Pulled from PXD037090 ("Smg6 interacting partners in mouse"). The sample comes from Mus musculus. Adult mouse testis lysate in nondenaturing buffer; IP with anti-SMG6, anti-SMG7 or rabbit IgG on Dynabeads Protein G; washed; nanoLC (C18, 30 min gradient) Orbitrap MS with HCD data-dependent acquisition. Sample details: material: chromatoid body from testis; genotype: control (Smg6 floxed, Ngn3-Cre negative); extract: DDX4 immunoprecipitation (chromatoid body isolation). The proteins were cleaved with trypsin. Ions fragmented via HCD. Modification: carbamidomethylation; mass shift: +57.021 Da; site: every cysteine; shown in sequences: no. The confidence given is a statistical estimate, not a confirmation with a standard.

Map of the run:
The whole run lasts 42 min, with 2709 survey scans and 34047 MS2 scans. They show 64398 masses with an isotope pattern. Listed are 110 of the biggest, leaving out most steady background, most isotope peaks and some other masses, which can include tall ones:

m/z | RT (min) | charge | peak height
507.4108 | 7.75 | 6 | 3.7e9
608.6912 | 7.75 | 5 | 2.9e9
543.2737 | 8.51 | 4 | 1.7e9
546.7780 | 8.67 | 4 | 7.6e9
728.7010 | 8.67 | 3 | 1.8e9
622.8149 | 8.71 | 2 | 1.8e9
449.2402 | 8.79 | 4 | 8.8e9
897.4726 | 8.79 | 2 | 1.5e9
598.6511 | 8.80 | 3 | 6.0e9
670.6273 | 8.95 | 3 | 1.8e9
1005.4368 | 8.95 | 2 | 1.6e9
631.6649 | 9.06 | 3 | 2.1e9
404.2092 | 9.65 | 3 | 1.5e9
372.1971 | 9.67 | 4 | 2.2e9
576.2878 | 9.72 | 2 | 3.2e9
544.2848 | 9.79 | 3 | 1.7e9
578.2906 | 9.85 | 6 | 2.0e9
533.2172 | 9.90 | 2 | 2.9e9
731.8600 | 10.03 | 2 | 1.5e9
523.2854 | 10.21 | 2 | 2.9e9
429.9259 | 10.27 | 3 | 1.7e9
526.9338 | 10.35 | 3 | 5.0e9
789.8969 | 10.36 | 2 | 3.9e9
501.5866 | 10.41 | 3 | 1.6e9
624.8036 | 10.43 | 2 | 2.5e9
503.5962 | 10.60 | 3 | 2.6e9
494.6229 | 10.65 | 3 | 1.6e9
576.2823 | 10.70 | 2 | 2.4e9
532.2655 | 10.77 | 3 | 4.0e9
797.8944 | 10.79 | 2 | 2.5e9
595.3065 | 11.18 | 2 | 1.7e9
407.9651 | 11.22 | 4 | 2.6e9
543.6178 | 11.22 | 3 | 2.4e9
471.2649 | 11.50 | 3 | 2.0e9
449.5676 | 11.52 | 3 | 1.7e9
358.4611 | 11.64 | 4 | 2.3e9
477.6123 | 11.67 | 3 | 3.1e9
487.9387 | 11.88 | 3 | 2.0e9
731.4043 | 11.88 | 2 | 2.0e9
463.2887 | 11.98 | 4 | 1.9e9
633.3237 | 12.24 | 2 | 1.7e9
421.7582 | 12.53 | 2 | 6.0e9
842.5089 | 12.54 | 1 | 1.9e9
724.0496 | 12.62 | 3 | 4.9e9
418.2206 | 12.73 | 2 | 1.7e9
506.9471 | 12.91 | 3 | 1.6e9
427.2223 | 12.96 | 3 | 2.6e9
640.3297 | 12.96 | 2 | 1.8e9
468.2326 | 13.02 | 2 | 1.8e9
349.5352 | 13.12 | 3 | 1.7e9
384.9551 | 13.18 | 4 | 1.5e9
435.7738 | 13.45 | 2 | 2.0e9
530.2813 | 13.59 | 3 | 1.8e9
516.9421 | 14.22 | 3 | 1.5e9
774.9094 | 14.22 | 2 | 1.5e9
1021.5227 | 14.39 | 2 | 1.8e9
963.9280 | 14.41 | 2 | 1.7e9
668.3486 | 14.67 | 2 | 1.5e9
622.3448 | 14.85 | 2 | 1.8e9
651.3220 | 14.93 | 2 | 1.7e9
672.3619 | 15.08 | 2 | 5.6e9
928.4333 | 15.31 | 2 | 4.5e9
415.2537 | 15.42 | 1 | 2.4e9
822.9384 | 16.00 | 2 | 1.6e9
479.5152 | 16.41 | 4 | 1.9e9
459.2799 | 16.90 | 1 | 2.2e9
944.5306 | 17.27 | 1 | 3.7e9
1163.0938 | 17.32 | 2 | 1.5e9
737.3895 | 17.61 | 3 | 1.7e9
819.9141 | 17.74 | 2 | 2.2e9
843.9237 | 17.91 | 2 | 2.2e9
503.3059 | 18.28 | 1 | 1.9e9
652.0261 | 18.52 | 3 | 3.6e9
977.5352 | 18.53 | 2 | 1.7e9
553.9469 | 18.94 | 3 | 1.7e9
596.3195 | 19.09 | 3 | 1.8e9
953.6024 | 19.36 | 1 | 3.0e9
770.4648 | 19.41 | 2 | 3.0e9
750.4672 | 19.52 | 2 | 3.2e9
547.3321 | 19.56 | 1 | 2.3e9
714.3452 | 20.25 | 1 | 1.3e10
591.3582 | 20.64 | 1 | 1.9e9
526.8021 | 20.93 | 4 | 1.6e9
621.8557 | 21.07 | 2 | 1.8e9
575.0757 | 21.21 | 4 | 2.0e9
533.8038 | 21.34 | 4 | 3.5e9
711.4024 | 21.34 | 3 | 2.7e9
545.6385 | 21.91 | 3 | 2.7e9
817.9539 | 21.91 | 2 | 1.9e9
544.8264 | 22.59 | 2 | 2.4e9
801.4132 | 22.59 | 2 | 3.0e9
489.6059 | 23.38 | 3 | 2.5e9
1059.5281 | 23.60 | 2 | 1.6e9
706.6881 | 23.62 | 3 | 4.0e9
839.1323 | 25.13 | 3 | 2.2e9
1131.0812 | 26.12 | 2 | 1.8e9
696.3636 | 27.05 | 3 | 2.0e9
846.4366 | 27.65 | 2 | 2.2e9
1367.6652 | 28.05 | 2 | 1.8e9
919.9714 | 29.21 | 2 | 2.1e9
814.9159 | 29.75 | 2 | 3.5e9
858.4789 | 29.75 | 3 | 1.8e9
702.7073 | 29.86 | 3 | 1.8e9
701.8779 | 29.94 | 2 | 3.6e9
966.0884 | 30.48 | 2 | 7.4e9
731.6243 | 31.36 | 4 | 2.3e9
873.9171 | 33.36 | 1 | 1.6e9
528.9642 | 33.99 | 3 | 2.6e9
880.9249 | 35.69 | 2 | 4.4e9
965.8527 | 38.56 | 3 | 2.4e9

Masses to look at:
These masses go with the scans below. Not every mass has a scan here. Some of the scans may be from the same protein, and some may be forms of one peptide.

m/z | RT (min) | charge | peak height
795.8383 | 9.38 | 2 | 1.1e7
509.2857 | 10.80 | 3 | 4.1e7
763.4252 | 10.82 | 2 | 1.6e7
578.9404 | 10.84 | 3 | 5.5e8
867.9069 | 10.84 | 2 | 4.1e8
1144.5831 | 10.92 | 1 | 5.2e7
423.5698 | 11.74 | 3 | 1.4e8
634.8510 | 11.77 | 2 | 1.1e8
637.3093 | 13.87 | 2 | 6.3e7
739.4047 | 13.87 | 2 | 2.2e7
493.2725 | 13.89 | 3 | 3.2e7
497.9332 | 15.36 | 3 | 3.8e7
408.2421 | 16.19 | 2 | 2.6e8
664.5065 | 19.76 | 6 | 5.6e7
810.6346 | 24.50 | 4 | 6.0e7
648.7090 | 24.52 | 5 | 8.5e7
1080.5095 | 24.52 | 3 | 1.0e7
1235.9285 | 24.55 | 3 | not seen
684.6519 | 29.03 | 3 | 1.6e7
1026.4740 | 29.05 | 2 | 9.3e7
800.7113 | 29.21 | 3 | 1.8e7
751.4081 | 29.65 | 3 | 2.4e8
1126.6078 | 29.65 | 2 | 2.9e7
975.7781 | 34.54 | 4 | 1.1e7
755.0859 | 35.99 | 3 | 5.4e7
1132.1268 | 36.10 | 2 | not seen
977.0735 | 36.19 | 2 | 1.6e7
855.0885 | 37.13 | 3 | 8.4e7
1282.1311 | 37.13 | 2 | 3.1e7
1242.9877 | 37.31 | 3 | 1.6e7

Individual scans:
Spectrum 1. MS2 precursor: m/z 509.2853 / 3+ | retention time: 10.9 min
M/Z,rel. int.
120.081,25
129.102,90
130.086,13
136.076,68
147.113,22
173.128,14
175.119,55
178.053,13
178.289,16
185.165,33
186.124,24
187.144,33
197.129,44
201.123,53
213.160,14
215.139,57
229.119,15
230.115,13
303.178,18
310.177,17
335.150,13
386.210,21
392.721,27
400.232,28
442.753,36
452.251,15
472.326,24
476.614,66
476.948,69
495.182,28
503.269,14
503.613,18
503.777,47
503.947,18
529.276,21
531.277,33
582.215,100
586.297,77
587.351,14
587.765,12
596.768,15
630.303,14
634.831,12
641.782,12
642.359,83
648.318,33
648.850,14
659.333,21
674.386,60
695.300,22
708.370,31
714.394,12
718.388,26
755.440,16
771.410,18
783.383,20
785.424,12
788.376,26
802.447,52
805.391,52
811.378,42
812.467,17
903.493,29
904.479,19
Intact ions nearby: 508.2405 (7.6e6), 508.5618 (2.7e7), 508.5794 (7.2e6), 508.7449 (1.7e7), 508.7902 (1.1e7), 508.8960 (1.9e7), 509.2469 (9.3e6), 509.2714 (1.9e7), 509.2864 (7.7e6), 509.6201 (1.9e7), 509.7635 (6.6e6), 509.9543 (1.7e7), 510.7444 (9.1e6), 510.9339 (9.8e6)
Annotated peaks: 642.36 [b6], 586.30 [y5], 175.12 [y1], 442.75 [y8(2+)], 186.12 [b3(2+)], 386.21 [y7(2+)], 529.28 [y4], 503.95 [prec-NH3(3+) M+1], 771.41 [y7], 303.18 [y2], 503.61 [prec-NH3(3+)], 812.47 [b8], 755.44 [b7], 714.39 [y6]
Sequence: TRLGVDIGKGPEQR
Estimated confidence: confident
From: ADP/ATP translocase 4 (Slc25a31, Q3V132)

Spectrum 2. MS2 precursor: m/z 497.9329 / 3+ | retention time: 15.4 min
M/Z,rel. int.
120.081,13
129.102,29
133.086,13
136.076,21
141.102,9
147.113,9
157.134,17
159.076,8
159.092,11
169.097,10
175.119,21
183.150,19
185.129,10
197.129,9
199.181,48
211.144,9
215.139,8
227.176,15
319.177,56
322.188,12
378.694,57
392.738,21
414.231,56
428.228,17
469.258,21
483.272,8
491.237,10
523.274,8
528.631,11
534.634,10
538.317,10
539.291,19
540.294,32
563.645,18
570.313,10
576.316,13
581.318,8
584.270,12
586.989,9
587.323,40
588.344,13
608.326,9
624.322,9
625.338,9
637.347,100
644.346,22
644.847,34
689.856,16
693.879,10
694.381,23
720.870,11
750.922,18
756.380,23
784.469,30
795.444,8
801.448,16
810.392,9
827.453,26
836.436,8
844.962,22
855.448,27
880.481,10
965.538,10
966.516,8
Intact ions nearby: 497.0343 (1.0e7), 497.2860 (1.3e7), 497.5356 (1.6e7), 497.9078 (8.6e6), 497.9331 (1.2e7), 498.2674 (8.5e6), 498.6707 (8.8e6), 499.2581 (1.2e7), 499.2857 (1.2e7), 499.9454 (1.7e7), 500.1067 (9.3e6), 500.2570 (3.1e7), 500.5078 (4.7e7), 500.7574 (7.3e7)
Annotated peaks: 637.35 [y5], 378.69 [b6(2+)], 319.18 [y5(2+)], 540.29 [y4], 855.45 [b7], 827.45 [a7], 756.38 [b6], 136.08 [immonium Y], 469.26 [y3], 175.12 [y1], 428.23 [b7(2+)], 689.86 [y11(2+)], 120.08 [immonium F], 322.19 [y2], 570.31 [b4], 608.33 [y10(2+)]
Sequence: IYRHEGVPAFFR
Estimated confidence: confident
From: ADP/ATP translocase 4 (Slc25a31, Q3V132)

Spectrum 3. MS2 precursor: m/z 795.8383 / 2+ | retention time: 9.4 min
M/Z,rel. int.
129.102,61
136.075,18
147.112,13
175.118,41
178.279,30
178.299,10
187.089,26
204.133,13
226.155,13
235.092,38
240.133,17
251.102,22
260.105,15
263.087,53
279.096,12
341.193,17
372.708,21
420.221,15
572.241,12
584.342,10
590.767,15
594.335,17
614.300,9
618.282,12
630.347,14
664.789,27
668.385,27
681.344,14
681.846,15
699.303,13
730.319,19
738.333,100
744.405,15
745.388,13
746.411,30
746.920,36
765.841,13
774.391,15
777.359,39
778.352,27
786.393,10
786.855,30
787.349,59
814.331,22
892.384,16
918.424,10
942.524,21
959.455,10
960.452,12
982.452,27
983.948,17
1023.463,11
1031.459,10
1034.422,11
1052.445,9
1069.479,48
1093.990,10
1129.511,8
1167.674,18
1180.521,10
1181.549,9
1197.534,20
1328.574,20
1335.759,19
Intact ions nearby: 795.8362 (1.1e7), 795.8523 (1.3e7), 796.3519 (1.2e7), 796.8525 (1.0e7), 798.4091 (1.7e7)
Annotated peaks: 129.10 [y1-H2O], 263.09 [b2], 1069.48 [y9], 235.09 [a2], 982.45 [y8], 664.79 [y11(2+)], 1328.57 [y11], 1197.53 [y10], 730.32 [y12(2+)], 136.08 [immonium Y], 594.34 [y4], 590.77 [y10-NH3(2+)], 420.22 [y3-H2O], 147.11 [y1], 1180.52 [y10-NH3], 1052.45 [y9-NH3]
Sequence: MMMQSGESDRQYK
Estimated confidence: confident
From: ADP/ATP translocase 4 (Slc25a31, Q3V132)

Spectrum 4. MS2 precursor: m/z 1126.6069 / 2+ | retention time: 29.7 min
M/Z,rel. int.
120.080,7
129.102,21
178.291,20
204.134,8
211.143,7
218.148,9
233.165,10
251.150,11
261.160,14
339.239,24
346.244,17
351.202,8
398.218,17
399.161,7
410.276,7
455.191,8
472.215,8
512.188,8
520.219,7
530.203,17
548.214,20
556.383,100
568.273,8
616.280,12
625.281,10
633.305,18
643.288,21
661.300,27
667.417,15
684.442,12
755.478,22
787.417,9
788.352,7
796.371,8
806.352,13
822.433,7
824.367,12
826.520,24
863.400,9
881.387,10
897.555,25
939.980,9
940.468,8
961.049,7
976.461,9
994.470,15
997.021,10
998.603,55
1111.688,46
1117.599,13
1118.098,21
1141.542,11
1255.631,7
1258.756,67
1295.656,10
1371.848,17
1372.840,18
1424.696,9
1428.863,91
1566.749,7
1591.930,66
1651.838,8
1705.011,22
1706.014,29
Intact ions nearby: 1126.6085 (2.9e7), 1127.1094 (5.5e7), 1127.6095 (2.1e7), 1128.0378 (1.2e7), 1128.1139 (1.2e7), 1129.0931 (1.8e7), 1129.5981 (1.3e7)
Annotated peaks: 556.38 [y5], 1428.86 [y14], 1258.76 [y12], 1591.93 [y15], 998.60 [y10], 1111.69 [y11], 1706.01 [y16 M+1], 661.30 [b8], 897.56 [y9], 339.24 [int PLK], 826.52 [y8], 755.48 [y7], 1705.01 [y16], 129.10 [y1-H2O], 1118.10 [prec-NH3(2+)], 643.29 [b8-H2O], 548.21 [b7], 633.31 [a8], 1372.84 [y13 M+1], 530.20 [b7-H2O], 1371.85 [y13], 346.24 [y3], 667.42 [y6-NH3], 994.47 [b11], 261.16 [int LF], 806.35 [b9-H2O], 1117.60 [prec-H2O(2+)], 824.37 [b9], 684.44 [y6], 1141.54 [b12], 881.39 [b10], 233.17 [int LF-CO], 976.46 [b11-H2O], 218.15 [y2], 796.37 [a9], 410.28 [int PLKA], 520.22 [a7], 211.14 [int PL], 120.08 [immonium F]
Sequence: MGGSSGALYGLFLTAAAQPLKAK
Estimated confidence: confident
From: Triokinase/FMN cyclase (Tkfc, Q8VC30)

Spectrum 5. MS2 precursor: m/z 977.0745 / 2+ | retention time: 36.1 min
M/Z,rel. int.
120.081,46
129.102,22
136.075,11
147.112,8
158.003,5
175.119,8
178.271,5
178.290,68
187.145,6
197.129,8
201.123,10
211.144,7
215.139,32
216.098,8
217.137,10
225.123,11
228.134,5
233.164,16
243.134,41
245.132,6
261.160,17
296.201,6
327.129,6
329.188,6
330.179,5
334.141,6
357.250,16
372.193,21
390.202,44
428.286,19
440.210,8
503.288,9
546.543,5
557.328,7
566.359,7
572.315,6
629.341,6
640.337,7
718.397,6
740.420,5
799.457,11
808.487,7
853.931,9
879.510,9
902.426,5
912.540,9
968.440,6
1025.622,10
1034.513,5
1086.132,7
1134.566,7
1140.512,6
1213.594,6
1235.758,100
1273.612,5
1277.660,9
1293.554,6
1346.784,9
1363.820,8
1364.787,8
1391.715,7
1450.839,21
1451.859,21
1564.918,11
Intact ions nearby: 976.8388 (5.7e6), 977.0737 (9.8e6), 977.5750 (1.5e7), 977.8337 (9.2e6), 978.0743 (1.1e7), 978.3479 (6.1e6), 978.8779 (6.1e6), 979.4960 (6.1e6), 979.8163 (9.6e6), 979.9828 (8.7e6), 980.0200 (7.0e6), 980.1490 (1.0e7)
Annotated peaks: 1235.76 [y11], 120.08 [immonium F], 390.20 [b3], 243.13 [b2], 215.14 [a2], 129.10 [y1-H2O], 1450.84 [y13], 372.19 [b3-H2O], 428.29 [y4], 261.16 [int IF], 233.16 [int IF-CO], 357.25 [y3], 799.46 [y7], 225.12 [b2-H2O], 1025.62 [y9], 201.12 [int LS], 503.29 [b4], 1346.78 [y12-NH3], 912.54 [y8], 147.11 [y1], 1363.82 [y12], 216.10 [int SQ], 566.36 [int PILLE], 557.33 [y5], 211.14 [int PI]
Sequence: EIFLSQPILLELEAPLK
Estimated confidence: fairly confident
From: Serine/threonine-protein phosphatase PP1-gamma catalytic subunit (Ppp1cc, P63087) (or a close relative)

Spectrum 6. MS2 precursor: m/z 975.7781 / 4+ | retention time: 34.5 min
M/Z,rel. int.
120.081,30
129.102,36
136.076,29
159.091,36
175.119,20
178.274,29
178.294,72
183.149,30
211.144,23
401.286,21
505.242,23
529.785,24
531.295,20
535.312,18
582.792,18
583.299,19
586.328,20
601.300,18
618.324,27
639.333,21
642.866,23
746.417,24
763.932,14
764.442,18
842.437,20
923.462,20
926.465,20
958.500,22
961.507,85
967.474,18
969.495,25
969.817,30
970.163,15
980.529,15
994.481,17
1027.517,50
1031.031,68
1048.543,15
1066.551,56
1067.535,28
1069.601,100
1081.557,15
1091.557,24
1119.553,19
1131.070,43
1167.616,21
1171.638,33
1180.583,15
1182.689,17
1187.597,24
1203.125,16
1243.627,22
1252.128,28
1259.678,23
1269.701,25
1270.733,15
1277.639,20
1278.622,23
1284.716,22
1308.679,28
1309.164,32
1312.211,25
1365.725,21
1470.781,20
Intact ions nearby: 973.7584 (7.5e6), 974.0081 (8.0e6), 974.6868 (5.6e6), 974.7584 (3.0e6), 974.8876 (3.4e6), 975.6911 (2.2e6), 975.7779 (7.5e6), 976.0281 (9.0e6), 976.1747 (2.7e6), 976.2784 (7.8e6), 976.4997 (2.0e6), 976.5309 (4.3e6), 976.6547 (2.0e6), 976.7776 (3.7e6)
Annotated peaks: 961.51 [b8], 1031.03 [y17(2+)], 1066.55 [y18(2+)], 1027.52 [y8], 1131.07 [y19(2+)], 1171.64 [b10], 120.08 [immonium F], 183.15 [int PI-CO], 136.08 [immonium Y], 1308.68 [y22(2+)], 1252.13 [y21(2+)], 1312.21 [b23(2+)], 1187.60 [y20(2+)], 746.42 [b6], 529.79 [b9(2+)], 642.87 [b11(2+)], 211.14 [int PI], 1284.72 [b11], 1243.63 [y21-NH3(2+)], 401.29 [y3], 639.33 [y10(2+)], 175.12 [y1], 842.44 [y6], 586.33 [b10(2+)], 582.79 [y9(2+)], 764.44 [b20(3+)], 980.53 [y25(3+)], 763.93 [b13(2+)]
Sequence: SREIFLSQPILLELEAPLKICGDIHGQYYDLLR
Estimated confidence: confident
From: Serine/threonine-protein phosphatase PP1-gamma catalytic subunit (Ppp1cc, P63087) (or a close relative)
Further peaks fit a co-eluting peptide: NSFGVIPSTPLAIHTPLMPNQSIDVSLPLNTLGPVMK (4+), giving 505.24 [b5], 531.30 [y5], 618.32 [b6], 1069.60 [y10], 1182.69 [y11]

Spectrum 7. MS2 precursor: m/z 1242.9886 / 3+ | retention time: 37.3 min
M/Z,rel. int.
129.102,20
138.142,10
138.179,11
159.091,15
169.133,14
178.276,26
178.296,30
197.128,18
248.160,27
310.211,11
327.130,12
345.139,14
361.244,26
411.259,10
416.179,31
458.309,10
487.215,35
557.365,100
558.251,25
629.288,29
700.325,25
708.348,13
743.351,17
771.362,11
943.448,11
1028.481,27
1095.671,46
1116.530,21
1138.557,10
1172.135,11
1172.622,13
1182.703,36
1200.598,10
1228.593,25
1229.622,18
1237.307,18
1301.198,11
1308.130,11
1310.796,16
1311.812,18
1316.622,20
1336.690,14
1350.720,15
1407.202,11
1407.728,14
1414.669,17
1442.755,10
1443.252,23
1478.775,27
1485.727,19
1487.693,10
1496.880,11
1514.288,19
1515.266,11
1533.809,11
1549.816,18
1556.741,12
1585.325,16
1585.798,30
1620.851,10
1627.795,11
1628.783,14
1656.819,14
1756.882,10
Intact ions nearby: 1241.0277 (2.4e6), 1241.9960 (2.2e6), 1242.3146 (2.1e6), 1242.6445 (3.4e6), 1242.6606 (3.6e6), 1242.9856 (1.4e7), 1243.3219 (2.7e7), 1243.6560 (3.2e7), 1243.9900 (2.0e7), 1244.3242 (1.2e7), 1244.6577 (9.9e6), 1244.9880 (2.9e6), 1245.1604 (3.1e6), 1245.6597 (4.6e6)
Annotated peaks: 557.37 [y5], 1095.67 [y11], 1182.70 [y12], 1585.80 [b30(2+)], 248.16 [y2], 1028.48 [b10], 361.24 [y3], 558.25 [b11(2+)], 1228.59 [b12], 129.10 [y1-H2O], 1316.62 [b24(2+)], 1485.73 [b14], 1237.31 [prec-NH3(3+)], 197.13 [int PV], 743.35 [b14(2+)], 1414.67 [b13], 1310.80 [y13], 159.09 [immonium W], 1407.73 [y26(2+)], 169.13 [int PV-CO], 1556.74 [b15], 1308.13 [b24-NH3(2+)], 1627.80 [b16], 310.21 [int LPV], 1496.88 [y14], 1200.60 [a12], 411.26 [int SLLP]
Sequence: AAPGDRTMLDSLWAAAQEFQAWKSPGASLLPVLTK
Estimated confidence: fairly confident
From: Triokinase/FMN cyclase (Tkfc, Q8VC30)

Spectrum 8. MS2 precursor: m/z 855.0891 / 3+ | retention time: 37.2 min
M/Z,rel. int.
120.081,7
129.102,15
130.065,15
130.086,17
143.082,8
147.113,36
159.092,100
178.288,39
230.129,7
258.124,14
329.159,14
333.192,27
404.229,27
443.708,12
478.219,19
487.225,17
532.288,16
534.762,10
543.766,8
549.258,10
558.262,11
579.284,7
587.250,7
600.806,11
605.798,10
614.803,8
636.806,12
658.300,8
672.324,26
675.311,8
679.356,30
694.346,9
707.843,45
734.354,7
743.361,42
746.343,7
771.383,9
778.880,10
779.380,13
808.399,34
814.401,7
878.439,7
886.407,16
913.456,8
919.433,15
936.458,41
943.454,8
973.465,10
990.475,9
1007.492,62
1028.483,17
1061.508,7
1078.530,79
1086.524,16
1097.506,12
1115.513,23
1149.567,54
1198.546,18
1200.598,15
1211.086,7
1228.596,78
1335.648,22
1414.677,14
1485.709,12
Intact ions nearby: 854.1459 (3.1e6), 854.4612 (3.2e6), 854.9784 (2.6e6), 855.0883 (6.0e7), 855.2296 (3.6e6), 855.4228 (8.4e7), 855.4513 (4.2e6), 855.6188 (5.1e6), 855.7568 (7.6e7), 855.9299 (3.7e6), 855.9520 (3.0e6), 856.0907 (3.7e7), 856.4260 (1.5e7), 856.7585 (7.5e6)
Compared with scan 7, this peptide measures about 1163.70 Da lighter. Recurring here: that scan's b10, b11(2+), b12, b13, b14 and b14(2+).
Annotated peaks: 159.09 [immonium W], 1078.53 [y9], 1228.60 [b12], 1007.49 [y8], 1149.57 [y10], 707.84 [b13(2+)], 743.36 [b14(2+)], 936.46 [y7], 147.11 [y1], 808.40 [y6], 679.36 [y5], 404.23 [y3], 333.19 [y2], 1115.51 [b11], 1335.65 [y11], 1028.48 [b10], 130.09 [y1-NH3], 532.29 [y4], 129.10 [y1-H2O], 919.43 [y7-NH3], 1200.60 [a12], 258.12 [int WA], 1414.68 [b13], 329.16 [int GDR], 779.38 [b15(2+) M+1], 1485.71 [b14], 1097.51 [b11-H2O], 558.26 [b11(2+)], 605.80 [b12-H2O(2+)], 549.26 [b11-H2O(2+)], 778.88 [b15(2+)], 990.48 [y8-NH3], 143.08 [b2], 614.80 [b12(2+)], 658.30 [int PGDRTM], 913.46 [b9], 1061.51 [y9-NH3], 120.08 [immonium F], 1211.09 [y21(2+)], 734.35 [b14-H2O(2+)], 230.13 [int WA-CO], 814.40 [b16(2+)]
Sequence: AAPGDRTMLDSLWAAAQEFQAWK
Estimated confidence: fairly confident
From: Triokinase/FMN cyclase (Tkfc, Q8VC30)

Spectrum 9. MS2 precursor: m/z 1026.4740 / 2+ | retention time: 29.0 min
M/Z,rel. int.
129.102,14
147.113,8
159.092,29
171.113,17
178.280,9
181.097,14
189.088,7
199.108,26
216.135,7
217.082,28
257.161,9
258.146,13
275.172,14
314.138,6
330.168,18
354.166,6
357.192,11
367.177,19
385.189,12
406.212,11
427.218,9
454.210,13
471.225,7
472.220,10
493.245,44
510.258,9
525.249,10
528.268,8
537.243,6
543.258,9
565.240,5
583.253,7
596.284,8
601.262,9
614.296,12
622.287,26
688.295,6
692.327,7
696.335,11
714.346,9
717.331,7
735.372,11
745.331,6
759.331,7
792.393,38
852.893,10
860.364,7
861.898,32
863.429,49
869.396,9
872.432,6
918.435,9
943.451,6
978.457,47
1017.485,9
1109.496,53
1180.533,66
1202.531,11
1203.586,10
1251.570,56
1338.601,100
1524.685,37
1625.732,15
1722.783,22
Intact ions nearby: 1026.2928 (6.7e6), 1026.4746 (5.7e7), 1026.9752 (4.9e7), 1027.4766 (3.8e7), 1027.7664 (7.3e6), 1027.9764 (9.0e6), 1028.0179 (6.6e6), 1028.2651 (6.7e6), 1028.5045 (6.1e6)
Annotated peaks: 1338.60 [y13], 1180.53 [y11], 1251.57 [y12], 1109.50 [y10], 863.43 [y8], 978.46 [y9], 493.25 [y4], 792.39 [y7], 1524.69 [y14], 861.90 [y16(2+)], 159.09 [immonium W], 217.08 [b2], 622.29 [y5], 199.11 [int PT], 1722.78 [y16], 367.18 [int PTW-H2O], 330.17 [b3], 171.11 [int GL], 1625.73 [y15], 275.17 [y2], 129.10 [y1-H2O], 181.10 [int PT-H2O], 258.15 [y2-NH3], 385.19 [int PTW], 614.30 [int PTWSAA], 735.37 [y6], 696.34 [b6-H2O], 406.21 [y3], 472.22 [int PTWS], 852.89 [y16-H2O(2+)], 510.26 [b5-H2O], 714.35 [b6], 427.22 [b4], 918.44 [y17(2+)], 257.16 [y2-H2O], 543.26 [int PTWSA], 528.27 [b5], 147.11 [y1], 189.09 [a2], 943.45 [b9]
Sequence: TDLPTWSAAMDAGLESMQK
Estimated confidence: confident
From: Triokinase/FMN cyclase (Tkfc, Q8VC30)

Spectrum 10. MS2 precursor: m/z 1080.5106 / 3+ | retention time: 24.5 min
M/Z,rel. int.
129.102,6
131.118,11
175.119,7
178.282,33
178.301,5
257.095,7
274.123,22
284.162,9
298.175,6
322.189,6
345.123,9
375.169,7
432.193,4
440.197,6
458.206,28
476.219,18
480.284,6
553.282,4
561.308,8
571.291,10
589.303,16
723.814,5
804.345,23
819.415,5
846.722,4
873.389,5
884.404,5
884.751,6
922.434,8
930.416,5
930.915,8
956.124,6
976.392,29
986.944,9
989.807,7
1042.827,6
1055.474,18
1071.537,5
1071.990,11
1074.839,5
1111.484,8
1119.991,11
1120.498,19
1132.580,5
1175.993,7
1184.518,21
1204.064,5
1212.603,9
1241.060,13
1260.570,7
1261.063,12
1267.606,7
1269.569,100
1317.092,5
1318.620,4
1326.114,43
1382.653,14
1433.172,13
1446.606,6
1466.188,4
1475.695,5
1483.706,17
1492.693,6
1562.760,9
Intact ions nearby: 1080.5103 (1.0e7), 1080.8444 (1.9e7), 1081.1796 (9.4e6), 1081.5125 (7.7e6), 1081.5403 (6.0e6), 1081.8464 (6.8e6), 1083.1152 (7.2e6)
Annotated peaks: 1269.57 [y24(2+)], 1326.11 [y25(2+)], 976.39 [y9], 458.21 [b4-H2O], 804.35 [y7], 274.12 [b2], 1184.52 [y22(2+)], 1120.50 [y21(2+) M+1], 476.22 [b4], 1055.47 [y20(2+)], 1483.71 [y28(2+)], 589.30 [b5], 1382.65 [y26(2+)], 1241.06 [y23(2+)], 1433.17 [y27(2+)], 1261.06 [y24-NH3(2+)], 1119.99 [y21(2+)], 571.29 [b5-H2O], 986.94 [y19(2+)], 561.31 [a5], 1111.48 [y21-NH3(2+)], 930.92 [y18(2+) M+1], 375.17 [b3], 175.12 [y1], 1175.99 [y22-NH3(2+)], 1260.57 [y24-H2O(2+)], 1446.61 [y14], 723.81 [y14(2+)], 1132.58 [b21(2+)], 1074.84 [prec-NH3(3+)], 1317.09 [y25-H2O(2+)], 873.39 [y17(2+)], 930.42 [y18(2+)], 1318.62 [b25-NH3(2+)]
Sequence: ICTTLIGLEEHLNALDRAAGDGDCGSTHSR
Estimated confidence: confident
From: Triokinase/FMN cyclase (Tkfc, Q8VC30)

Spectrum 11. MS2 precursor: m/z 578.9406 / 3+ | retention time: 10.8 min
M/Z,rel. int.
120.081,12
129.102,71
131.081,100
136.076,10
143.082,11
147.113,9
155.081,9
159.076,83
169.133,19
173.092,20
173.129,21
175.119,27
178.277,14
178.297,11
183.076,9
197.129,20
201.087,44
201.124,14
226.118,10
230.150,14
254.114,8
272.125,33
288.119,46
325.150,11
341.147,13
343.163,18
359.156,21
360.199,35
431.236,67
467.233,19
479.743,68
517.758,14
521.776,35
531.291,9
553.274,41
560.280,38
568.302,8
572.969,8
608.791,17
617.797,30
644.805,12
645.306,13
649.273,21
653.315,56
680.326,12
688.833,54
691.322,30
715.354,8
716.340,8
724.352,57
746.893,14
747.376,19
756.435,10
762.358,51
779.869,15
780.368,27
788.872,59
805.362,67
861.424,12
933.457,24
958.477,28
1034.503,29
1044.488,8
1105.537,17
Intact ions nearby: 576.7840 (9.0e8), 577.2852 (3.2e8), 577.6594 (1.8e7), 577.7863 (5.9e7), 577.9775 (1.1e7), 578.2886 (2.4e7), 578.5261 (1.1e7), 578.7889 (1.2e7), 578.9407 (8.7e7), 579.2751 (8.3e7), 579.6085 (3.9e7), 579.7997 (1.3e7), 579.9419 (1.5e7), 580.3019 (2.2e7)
Annotated peaks: 131.08 [a2], 159.08 [b2], 431.24 [y5], 805.36 [y8], 788.87 [y16(2+)], 724.35 [y15(2+)], 653.32 [y13(2+)], 688.83 [y14(2+)], 288.12 [b3], 201.09 [int AE], 553.27 [y11(2+)], 560.28 [y6], 360.20 [y4], 272.13 [int AEA], 617.80 [y12(2+)], 691.32 [y7], 1034.50 [y10], 780.37 [y16-H2O(2+) M+1], 175.12 [y1], 933.46 [y9], 359.16 [b4], 173.09 [int AT], 467.23 [y9(2+)], 343.16 [int AEAA], 608.79 [y12-H2O(2+)], 1105.54 [y11], 779.87 [y16-H2O(2+)], 517.76 [y10(2+)], 230.15 [int TK], 341.15 [b4-H2O], 645.31 [y13-NH3(2+) M+1], 680.33 [y14-NH3(2+)], 644.81 [y13-NH3(2+)], 143.08 [int AA], 183.08 [int AE-H2O], 155.08 [int AT-H2O], 1044.49 [b11], 254.11 [int AEA-H2O]
Sequence: SAEAAAEATKNMEAGAGR
Estimated confidence: confident
From: Triokinase/FMN cyclase (Tkfc, Q8VC30)

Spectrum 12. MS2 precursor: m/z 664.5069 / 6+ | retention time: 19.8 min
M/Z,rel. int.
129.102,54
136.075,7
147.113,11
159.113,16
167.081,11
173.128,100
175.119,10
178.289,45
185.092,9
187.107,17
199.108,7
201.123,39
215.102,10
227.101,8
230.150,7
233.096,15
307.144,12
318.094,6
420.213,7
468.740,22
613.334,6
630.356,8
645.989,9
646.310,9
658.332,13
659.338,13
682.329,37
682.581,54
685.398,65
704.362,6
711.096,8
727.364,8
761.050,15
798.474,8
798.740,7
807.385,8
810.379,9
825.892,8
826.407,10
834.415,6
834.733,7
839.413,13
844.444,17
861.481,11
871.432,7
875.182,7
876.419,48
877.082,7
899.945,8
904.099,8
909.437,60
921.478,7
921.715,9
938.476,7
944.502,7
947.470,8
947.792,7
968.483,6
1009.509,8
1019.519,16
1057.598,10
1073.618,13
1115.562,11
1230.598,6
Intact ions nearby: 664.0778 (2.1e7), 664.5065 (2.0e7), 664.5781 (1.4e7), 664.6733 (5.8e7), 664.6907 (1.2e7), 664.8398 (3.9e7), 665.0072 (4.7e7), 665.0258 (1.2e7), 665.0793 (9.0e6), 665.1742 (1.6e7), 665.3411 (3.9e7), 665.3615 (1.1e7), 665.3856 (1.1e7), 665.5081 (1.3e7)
Annotated peaks: no assignments
Sequence: no reliable match

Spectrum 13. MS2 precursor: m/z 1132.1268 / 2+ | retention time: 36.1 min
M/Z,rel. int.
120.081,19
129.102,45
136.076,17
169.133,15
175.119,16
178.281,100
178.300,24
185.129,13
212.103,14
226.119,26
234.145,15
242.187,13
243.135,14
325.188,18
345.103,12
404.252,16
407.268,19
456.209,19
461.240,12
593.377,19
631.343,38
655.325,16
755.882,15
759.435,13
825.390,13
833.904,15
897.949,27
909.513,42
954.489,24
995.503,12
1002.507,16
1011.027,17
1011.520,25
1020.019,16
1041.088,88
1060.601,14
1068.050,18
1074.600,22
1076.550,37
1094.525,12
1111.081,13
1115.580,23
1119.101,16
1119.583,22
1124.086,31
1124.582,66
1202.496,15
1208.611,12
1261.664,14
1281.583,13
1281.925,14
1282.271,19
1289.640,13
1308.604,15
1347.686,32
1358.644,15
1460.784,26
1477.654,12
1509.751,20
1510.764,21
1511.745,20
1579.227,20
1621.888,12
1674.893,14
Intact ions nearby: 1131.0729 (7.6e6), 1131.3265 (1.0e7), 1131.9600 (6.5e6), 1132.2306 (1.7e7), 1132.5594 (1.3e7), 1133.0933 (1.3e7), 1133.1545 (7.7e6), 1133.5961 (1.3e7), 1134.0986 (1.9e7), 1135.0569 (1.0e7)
Annotated peaks: 129.10 [y1-H2O], 120.08 [immonium F], 404.25 [y4], 234.15 [y2], 185.13 [b2], 759.44 [y9]
Sequence: ALFDPVSFSKDLLAGGVAAAVSK
Estimated confidence: tentative
From: ADP/ATP translocase 4 (Slc25a31, Q3V132), if the peptide is right

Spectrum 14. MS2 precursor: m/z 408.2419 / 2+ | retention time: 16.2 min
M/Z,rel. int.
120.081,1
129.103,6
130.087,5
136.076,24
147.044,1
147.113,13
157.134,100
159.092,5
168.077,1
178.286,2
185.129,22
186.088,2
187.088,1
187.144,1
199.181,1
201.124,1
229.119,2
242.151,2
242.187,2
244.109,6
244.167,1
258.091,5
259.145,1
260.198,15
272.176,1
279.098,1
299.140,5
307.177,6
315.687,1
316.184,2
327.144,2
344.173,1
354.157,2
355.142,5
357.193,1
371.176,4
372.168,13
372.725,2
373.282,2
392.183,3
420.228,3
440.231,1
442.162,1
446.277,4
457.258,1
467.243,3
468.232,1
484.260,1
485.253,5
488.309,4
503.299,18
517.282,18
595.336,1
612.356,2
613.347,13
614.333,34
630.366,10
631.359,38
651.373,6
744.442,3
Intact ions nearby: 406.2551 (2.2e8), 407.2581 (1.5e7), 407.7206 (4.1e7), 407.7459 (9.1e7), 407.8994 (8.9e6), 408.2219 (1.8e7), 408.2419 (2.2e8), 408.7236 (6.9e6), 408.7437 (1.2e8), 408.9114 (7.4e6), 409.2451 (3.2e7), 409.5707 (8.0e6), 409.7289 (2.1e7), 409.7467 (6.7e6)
Annotated peaks: 157.13 [a2], 631.36 [y5], 614.33 [y5-NH3], 185.13 [b2], 503.30 [y4], 260.20 [y2], 372.17 [int QGW], 147.11 [y1], 129.10 [y1-H2O], 244.11 [int GW], 159.09 [immonium W], 485.25 [int IQGW], 130.09 [y1-NH3], 446.28 [y3], 744.44 [y6], 186.09 [int QG], 242.19 [y2-H2O], 372.73 [y6(2+)], 316.18 [y5(2+)], 242.15 [int IQ], 357.19 [int GWL]
Sequence: AIQGWLK
Estimated confidence: confident
From: Triokinase/FMN cyclase (Tkfc, Q8VC30)

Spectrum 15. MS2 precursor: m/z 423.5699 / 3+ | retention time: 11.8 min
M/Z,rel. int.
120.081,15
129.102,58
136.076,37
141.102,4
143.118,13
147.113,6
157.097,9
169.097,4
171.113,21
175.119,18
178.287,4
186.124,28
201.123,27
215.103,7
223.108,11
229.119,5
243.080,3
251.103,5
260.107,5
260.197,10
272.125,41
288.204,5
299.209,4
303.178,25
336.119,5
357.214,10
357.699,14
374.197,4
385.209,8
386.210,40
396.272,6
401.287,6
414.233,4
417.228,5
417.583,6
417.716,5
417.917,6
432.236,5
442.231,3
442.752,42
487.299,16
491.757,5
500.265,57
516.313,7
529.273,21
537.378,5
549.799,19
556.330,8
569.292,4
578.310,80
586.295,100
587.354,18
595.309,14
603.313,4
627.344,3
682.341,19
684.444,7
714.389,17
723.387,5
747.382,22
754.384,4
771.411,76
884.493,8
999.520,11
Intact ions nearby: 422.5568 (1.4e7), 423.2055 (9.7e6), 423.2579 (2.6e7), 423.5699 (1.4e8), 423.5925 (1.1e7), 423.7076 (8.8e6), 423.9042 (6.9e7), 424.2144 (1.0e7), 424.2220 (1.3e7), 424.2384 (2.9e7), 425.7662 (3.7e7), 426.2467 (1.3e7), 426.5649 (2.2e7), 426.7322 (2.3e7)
Against scan 1, this peptide measures about 257.15 Da lighter. The peaks in common include that scan's y1, y2, y4, y5, y6, y7, y7(2+) and y8(2+). Shifted by that mass: that scan's b6 to 385.21 (b4 here).
Annotated peaks: 586.30 [y5], 578.31 [y11(2+)], 771.41 [y7], 129.10 [int GV-CO], 500.27 [y9(2+)], 442.75 [y8(2+)], 272.13 [int GVD], 386.21 [y7(2+)], 186.12 [int GK], 201.12 [int DI-CO], 303.18 [y2], 171.11 [b2], 529.27 [y4], 549.80 [y10(2+)], 175.12 [y1], 714.39 [y6], 357.70 [y6(2+)], 143.12 [a2], 999.52 [y9], 357.21 [a4], 157.10 [int GV], 385.21 [b4], 884.49 [y8], 215.10 [int VD], 491.76 [y9-NH3(2+)], 229.12 [int DI], 754.38 [y7-NH3], 414.23 [int DIGK], 299.21 [int IGK]
Sequence: LGVDIGKGPEQR
Estimated confidence: confident
From: ADP/ATP translocase 4 (Slc25a31, Q3V132)

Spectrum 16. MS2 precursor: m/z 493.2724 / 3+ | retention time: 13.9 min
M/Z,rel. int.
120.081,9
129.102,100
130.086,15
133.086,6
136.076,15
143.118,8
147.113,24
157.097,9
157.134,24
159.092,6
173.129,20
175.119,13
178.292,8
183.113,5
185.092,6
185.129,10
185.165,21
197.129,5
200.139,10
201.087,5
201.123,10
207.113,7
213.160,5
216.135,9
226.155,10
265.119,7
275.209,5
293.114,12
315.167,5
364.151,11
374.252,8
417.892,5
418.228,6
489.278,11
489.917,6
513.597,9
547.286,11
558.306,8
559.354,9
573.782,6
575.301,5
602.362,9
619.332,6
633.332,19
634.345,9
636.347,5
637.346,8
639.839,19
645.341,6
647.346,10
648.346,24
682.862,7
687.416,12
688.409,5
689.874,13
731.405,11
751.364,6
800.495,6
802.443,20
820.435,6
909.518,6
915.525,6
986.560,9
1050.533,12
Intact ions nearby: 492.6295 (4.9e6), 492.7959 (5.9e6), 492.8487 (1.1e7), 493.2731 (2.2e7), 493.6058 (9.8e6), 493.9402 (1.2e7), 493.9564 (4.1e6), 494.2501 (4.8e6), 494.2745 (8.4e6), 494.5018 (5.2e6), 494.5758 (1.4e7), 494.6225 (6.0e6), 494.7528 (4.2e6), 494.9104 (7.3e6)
Annotated peaks: 802.44 [y7], 639.84 [y11(2+)], 136.08 [immonium Y], 175.12 [y1], 489.28 [y4], 731.41 [y6], 364.15 [int YEA], 200.14 [b2], 602.36 [y5], 986.56 [y9], 558.31 [y10(2+)], 374.25 [y3], 915.53 [y8], 315.17 [int DKA], 183.11 [b2-NH3]
Sequence: AKYEALAELDKAR
Estimated confidence: confident
From: High mobility group protein B4 (Hmgb4, Q6P8W9)

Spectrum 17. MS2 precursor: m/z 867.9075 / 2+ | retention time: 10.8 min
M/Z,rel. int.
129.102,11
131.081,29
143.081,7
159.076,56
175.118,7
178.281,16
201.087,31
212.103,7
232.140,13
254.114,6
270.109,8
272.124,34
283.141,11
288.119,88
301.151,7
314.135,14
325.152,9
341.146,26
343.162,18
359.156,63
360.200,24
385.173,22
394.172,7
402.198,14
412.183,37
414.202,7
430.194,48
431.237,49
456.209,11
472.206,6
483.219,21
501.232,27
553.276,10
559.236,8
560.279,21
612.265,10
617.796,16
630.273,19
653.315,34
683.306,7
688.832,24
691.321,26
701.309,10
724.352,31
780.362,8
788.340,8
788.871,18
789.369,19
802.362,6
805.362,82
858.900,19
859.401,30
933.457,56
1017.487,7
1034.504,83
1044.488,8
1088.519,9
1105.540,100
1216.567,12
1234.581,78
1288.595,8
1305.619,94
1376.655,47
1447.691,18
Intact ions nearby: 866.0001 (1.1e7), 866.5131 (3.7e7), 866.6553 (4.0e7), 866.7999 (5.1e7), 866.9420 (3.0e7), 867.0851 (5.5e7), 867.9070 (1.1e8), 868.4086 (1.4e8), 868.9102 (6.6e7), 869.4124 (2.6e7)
Same neutral mass as scan 11, in a different charge state and at about the same time. Recurring here: scan 11's y10, y11, y11(2+), y12(2+), y13(2+), y14(2+), y15(2+) and y16(2+).
Annotated peaks: 1105.54 [y11], 1305.62 [y13], 288.12 [b3], 1034.50 [y10], 805.36 [y8], 1234.58 [y12], 359.16 [b4], 933.46 [y9], 159.08 [b2], 431.24 [y5], 430.19 [b5], 1376.66 [y14], 412.18 [b5-H2O], 272.12 [int AEA], 653.32 [y13(2+)], 201.09 [int AE], 724.35 [y15(2+)], 859.40 [prec-NH3(2+)], 131.08 [a2], 501.23 [b6], 341.15 [b4-H2O], 691.32 [y7], 360.20 [y4], 688.83 [y14(2+)], 560.28 [y6], 483.22 [b6-H2O], 789.37 [y16(2+) M+1], 858.90 [prec-H2O(2+)], 630.27 [b7], 1447.69 [y15], 343.16 [int AEAA], 788.87 [y16(2+)], 617.80 [y12(2+)], 402.20 [a5], 232.14 [y2], 1216.57 [y12-H2O], 701.31 [b8], 553.28 [y11(2+)], 612.27 [b7-H2O], 1088.52 [y11-NH3], 780.36 [y16-NH3(2+)], 788.34 [y8-NH3], 270.11 [b3-H2O], 1044.49 [b11], 1288.60 [y13-NH3], 683.31 [b8-H2O], 143.08 [int AA], 1017.49 [y10-NH3], 175.12 [y1], 802.36 [b9], 254.11 [int AEA-H2O]
Sequence: SAEAAAEATKNMEAGAGR
Estimated confidence: confident
From: Triokinase/FMN cyclase (Tkfc, Q8VC30)

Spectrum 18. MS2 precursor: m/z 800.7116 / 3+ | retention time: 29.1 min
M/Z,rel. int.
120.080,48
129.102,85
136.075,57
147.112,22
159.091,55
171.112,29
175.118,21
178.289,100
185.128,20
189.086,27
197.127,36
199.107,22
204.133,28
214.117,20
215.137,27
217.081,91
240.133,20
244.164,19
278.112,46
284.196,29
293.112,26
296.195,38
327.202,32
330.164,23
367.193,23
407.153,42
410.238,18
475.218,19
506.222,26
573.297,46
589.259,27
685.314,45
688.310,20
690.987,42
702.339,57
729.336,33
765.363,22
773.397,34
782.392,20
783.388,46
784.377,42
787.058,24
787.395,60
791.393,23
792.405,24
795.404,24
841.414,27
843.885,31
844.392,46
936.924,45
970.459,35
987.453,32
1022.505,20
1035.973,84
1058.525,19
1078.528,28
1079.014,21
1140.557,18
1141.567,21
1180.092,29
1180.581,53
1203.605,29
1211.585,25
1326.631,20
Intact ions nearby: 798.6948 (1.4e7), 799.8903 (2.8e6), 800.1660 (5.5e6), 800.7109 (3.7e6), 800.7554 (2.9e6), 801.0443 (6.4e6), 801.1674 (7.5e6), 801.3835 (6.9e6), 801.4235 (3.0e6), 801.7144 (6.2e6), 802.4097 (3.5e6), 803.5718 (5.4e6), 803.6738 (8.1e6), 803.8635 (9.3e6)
Compared with scan 9, this peptide measures about 348.18 Da heavier. The peaks in common include scan 9's b2, b3 and y1. Moved by the same mass: scan 9's y4 to 841.41 (y7 here), y5 to 970.46 (y8 here), y7 to 1140.56 (y10 here), y8 to 1211.59 (y11 here), y9 to 1326.63 (y12 here).
Annotated peaks: 217.08 [b2], 129.10 [y1-H2O], 1035.97 [y19(2+)], 136.08 [immonium Y], 159.09 [immonium W], 844.39 [y16(2+) M+1], 936.92 [y17(2+)], 690.99 [y19(3+)], 970.46 [y8], 729.34 [y13(2+)], 987.45 [y18(2+)], 843.89 [y16(2+)], 204.13 [y2], 189.09 [a2], 841.41 [y7], 1211.59 [y11], 330.16 [b3], 367.19 [y3], 147.11 [y1], 1141.57 [y10 M+1], 1326.63 [y12], 1140.56 [y10]
Sequence: TDLPTWSAAMDAGLESMQKYGK
Estimated confidence: confident
From: Triokinase/FMN cyclase (Tkfc, Q8VC30)

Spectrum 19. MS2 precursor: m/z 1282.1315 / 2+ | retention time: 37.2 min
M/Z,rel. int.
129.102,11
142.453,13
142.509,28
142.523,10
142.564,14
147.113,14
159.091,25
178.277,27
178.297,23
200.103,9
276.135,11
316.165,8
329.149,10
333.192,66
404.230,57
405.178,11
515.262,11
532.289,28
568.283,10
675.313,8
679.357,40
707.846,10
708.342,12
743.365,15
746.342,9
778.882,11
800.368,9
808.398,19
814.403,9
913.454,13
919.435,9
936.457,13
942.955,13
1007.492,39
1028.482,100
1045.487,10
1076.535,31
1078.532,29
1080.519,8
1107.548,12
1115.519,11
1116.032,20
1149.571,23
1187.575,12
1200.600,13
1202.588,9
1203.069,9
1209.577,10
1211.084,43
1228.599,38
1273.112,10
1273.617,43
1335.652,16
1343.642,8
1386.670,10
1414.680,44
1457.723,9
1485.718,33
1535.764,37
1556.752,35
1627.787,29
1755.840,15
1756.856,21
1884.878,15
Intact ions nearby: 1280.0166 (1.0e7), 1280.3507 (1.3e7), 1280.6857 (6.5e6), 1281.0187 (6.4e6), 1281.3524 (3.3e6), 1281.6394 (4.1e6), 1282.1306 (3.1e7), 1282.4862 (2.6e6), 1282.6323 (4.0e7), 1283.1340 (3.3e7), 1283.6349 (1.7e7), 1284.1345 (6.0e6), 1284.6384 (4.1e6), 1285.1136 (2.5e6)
Same neutral mass as scan 8, at another charge and at about the same time. Shared peaks include that scan's y5, y6, y7, y8, y9, y10, y11 and y21(2+).
Annotated peaks: 1028.48 [b10], 333.19 [y2], 404.23 [y3], 1414.68 [b13], 1273.62 [prec-NH3(2+)], 1211.08 [y21(2+)], 679.36 [y5], 1007.49 [y8], 1228.60 [b12], 1535.76 [y13], 1556.75 [b15], 1485.72 [b14], 1076.54 [y18(2+)], 1078.53 [y9], 1627.79 [b16], 532.29 [y4], 159.09 [immonium W], 1149.57 [y10], 1756.86 [b17 M+1], 1116.03 [b21(2+)], 808.40 [y6], 1335.65 [y11], 1755.84 [b17], 743.37 [b14(2+)], 1884.88 [b18], 147.11 [y1], 942.96 [b18(2+)], 913.45 [b9], 936.46 [y7], 1200.60 [a12], 708.34 [b13(2+) M+1], 1115.52 [b11], 129.10 [y1-H2O], 405.18 [int QEF], 778.88 [b15(2+)], 515.26 [y4-NH3], 276.14 [int FQ], 1273.11 [prec-H2O(2+)], 329.15 [int AQE], 707.85 [b13(2+)], 568.28 [b6], 200.10 [int AQ], 1457.72 [a14], 814.40 [b16(2+)], 919.44 [y7-NH3], 800.37 [b8], 1080.52 [b20(2+)], 316.17 [y2-NH3]
Sequence: AAPGDRTMLDSLWAAAQEFQAWK
Estimated confidence: fairly confident
From: Triokinase/FMN cyclase (Tkfc, Q8VC30)

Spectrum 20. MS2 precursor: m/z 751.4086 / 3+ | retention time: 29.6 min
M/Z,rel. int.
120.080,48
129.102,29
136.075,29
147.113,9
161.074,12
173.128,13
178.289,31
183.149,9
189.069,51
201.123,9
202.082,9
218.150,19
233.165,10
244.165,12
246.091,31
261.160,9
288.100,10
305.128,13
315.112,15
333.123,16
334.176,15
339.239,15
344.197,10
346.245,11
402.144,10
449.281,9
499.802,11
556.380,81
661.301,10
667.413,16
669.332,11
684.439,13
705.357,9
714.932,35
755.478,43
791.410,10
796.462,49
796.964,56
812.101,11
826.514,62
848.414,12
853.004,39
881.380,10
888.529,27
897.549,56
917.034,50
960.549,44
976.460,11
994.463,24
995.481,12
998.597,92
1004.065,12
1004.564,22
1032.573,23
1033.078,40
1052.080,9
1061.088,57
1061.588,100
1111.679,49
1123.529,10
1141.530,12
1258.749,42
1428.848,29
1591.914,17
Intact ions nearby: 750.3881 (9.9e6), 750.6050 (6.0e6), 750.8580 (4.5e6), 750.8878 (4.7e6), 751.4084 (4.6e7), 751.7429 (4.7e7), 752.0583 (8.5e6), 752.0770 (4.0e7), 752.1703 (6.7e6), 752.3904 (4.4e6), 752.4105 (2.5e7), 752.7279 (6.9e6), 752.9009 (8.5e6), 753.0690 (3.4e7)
Same neutral mass as scan 4, in a different charge state and at about the same time. Recurring here: scan 4's y7, y8, y9, y10, y11, y12, y14 and y15.
Annotated peaks: 1061.59 [y22(2+) M+1], 998.60 [y10], 556.38 [y5], 826.51 [y8], 1061.09 [y22(2+)], 796.96 [y15(2+) M+1], 897.55 [y9], 189.07 [b2], 917.03 [y18(2+)], 796.46 [y15(2+)], 1111.68 [y11], 120.08 [immonium F], 960.55 [y19(2+)], 755.48 [y7], 1258.75 [y12], 1033.08 [y21(2+) M+1], 853.00 [y16(2+)], 714.93 [y14(2+)], 246.09 [b3], 1428.85 [y14], 136.08 [immonium Y], 129.10 [y1-H2O], 888.53 [y17(2+)], 994.46 [b11], 1032.57 [y21(2+)], 1004.56 [y20(2+) M+1], 218.15 [y2], 1591.91 [y15], 333.12 [b4], 667.41 [y6-NH3], 334.18 [int LYG], 315.11 [b4-H2O], 339.24 [int PLK], 305.13 [a4], 684.44 [y6], 1004.07 [y20(2+)], 161.07 [a2], 1141.53 [b12], 346.25 [y3], 976.46 [b11-H2O], 499.80 [y10(2+)], 233.17 [int LF-CO], 1123.53 [b12-H2O], 661.30 [b8], 881.38 [b10], 402.14 [b5-H2O], 449.28 [y9(2+)], 261.16 [int LF], 201.12 [y2-NH3], 147.11 [y1], 1052.08 [y22-H2O(2+)], 202.08 [int GGS]
Sequence: MGGSSGALYGLFLTAAAQPLKAK
Estimated confidence: confident
From: Triokinase/FMN cyclase (Tkfc, Q8VC30)

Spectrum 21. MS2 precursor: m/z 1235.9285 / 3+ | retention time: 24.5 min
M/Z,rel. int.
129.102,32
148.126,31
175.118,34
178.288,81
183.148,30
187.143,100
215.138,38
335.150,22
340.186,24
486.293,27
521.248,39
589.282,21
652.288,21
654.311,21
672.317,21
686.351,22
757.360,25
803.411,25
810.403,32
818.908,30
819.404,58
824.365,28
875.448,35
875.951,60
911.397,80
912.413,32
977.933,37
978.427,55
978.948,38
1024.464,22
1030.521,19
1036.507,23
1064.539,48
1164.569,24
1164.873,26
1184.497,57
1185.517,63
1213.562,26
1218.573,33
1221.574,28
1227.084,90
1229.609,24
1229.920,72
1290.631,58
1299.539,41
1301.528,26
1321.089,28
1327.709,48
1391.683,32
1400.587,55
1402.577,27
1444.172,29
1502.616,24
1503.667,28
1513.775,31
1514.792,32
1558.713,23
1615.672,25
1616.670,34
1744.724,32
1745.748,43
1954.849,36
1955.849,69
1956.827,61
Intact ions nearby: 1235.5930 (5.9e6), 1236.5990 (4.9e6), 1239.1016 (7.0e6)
Annotated peaks: 187.14 [a2], 911.40 [y8], 1955.85 [y17 M+1], 875.95 [b16(2+) M+1], 819.40 [b15(2+) M+1], 1184.50 [y10], 978.43 [y17(2+) M+1], 1400.59 [y12], 1064.54 [b10], 1299.54 [y11], 521.25 [y4], 215.14 [b2], 977.93 [y17(2+)], 1954.85 [y17], 875.45 [b16(2+)], 1616.67 [y14 M+1], 175.12 [y1], 810.40 [b15-NH3(2+)], 1744.72 [y15], 818.91 [b15(2+)], 824.37 [y7], 1615.67 [y14], 340.19 [int PIE], 1036.51 [b19-NH3(2+)], 335.15 [y2], 672.32 [b7-H2O], 589.28 [b6]
Sequence: TLSDATTKFVSENKNLPIENTTDCLSTMASVCR selected as M+2
Estimated confidence: tentative
Could also be: TLSDATTKFVSEN(deam)KNLPIENTTDCLSTMASVCR selected as M+1 - doubtful; TLSDATTKFVSENKN(deam)LPIENTTDCLSTMASVCR selected as M+1 - doubtful
From: CYFIP-related Rac1 interactor B (Cyrib, Q921M7)

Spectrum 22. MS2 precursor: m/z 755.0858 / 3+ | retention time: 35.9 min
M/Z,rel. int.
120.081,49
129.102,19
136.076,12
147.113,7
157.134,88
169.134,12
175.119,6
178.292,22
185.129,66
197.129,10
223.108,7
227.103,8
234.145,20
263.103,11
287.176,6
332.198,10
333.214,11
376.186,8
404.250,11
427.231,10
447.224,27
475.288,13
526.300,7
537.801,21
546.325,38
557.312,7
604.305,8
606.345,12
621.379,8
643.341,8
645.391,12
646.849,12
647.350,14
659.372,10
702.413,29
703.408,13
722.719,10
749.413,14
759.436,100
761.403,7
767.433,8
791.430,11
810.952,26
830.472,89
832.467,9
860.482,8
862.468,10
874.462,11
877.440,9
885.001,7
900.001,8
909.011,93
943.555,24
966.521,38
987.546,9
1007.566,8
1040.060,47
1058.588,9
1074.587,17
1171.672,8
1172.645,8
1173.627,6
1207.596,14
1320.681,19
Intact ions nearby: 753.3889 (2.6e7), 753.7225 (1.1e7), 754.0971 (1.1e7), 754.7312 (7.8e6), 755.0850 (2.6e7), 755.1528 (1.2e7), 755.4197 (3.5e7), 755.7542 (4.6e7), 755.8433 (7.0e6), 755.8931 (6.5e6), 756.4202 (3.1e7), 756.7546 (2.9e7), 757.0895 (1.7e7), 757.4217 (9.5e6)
Annotated peaks: 759.44 [y9], 909.01 [y19(2+)], 830.47 [y10], 157.13 [a2], 185.13 [b2], 120.08 [immonium F], 1040.06 [y21(2+)], 546.33 [y6], 966.52 [y20(2+)], 702.41 [y8], 447.22 [b4], 810.95 [y17(2+)], 943.56 [y11], 234.15 [y2], 1320.68 [b12], 129.10 [y1-H2O], 749.41 [prec-NH3(3+)], 1207.60 [b11], 475.29 [y5], 169.13 [int PV-CO], 645.39 [y7], 263.10 [int FD], 404.25 [y4], 333.21 [y3], 332.20 [b3], 197.13 [int PV], 877.44 [b8], 860.48 [y18(2+)], 1171.67 [y13], 604.31 [b11(2+)], 767.43 [y16(2+)], 643.34 [b6], 376.19 [int LFD], 900.00 [y19-H2O(2+)], 147.11 [y1]
Sequence: ALFDPVSFSKDLLAGGVAAAVSK
Estimated confidence: confident
From: ADP/ATP translocase 4 (Slc25a31, Q3V132)

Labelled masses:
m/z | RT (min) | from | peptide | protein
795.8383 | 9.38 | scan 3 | MMMQSGESDRQYK | Slc25a31
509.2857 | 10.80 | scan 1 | TRLGVDIGKGPEQR | Slc25a31
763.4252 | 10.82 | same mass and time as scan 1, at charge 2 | TRLGVDIGKGPEQR | Slc25a31
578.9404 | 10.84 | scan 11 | SAEAAAEATKNMEAGAGR | Tkfc
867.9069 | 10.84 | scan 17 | SAEAAAEATKNMEAGAGR | Tkfc
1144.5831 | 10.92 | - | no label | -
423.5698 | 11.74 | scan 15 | LGVDIGKGPEQR | Slc25a31
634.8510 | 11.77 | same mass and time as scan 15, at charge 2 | LGVDIGKGPEQR | Slc25a31
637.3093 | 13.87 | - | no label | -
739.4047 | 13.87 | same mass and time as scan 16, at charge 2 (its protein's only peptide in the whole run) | AKYEALAELDKAR | Hmgb4 (rests on one peptide)
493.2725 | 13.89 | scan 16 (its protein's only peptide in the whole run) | AKYEALAELDKAR | Hmgb4 (rests on one peptide)
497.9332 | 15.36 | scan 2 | IYRHEGVPAFFR | Slc25a31
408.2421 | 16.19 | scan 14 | AIQGWLK | Tkfc
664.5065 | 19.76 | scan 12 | no label | -
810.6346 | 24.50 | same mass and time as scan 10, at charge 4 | ICTTLIGLEEHLNALDRAAGDGDCGSTHSR | Tkfc
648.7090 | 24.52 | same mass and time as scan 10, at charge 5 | ICTTLIGLEEHLNALDRAAGDGDCGSTHSR | Tkfc
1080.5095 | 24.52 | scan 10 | ICTTLIGLEEHLNALDRAAGDGDCGSTHSR | Tkfc
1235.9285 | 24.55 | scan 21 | TLSDATTKFVSENKNLPIENTTDCLSTMASVCR selected as M+2 (uncertain) | Cyrib
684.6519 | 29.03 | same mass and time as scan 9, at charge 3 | TDLPTWSAAMDAGLESMQK | Tkfc
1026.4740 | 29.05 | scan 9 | TDLPTWSAAMDAGLESMQK | Tkfc
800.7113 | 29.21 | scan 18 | TDLPTWSAAMDAGLESMQKYGK | Tkfc
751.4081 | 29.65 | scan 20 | MGGSSGALYGLFLTAAAQPLKAK | Tkfc
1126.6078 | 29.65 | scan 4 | MGGSSGALYGLFLTAAAQPLKAK | Tkfc
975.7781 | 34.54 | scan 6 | SREIFLSQPILLELEAPLKICGDIHGQYYDLLR | Ppp1cc (or a close relative)
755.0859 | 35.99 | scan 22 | ALFDPVSFSKDLLAGGVAAAVSK | Slc25a31
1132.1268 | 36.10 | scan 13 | ALFDPVSFSKDLLAGGVAAAVSK (uncertain) | Slc25a31, if the peptide is right
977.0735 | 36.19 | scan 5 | EIFLSQPILLELEAPLK | Ppp1cc (or a close relative)
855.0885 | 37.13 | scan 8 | AAPGDRTMLDSLWAAAQEFQAWK | Tkfc
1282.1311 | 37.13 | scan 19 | AAPGDRTMLDSLWAAAQEFQAWK | Tkfc
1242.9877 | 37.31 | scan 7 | AAPGDRTMLDSLWAAAQEFQAWKSPGASLLPVLTK | Tkfc

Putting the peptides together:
- Scans 1, 2, 3, 15 and 22: 5 peptides of ADP/ATP translocase 4 (Slc25a31, Q3V132). These scans cover residues 14-36, 152-165, 251-263 and 272-283 of its 320 residues. Scan 13 may belong here too.
- Scans 4, 7, 8, 9, 10, 11, 14, 17, 18, 19 and 20: 8 peptides of Triokinase/FMN cyclase (Tkfc, Q8VC30). These scans cover residues 381-410, 414-420, 443-522 and 526-543 of its 578 residues.
- Scans 5 and 6: 2 peptides of Serine/threonine-protein phosphatase PP1-gamma catalytic subunit (Ppp1cc, P63087). These scans cover residues 42-74 of its 323 residues. Each could also come from a close relative.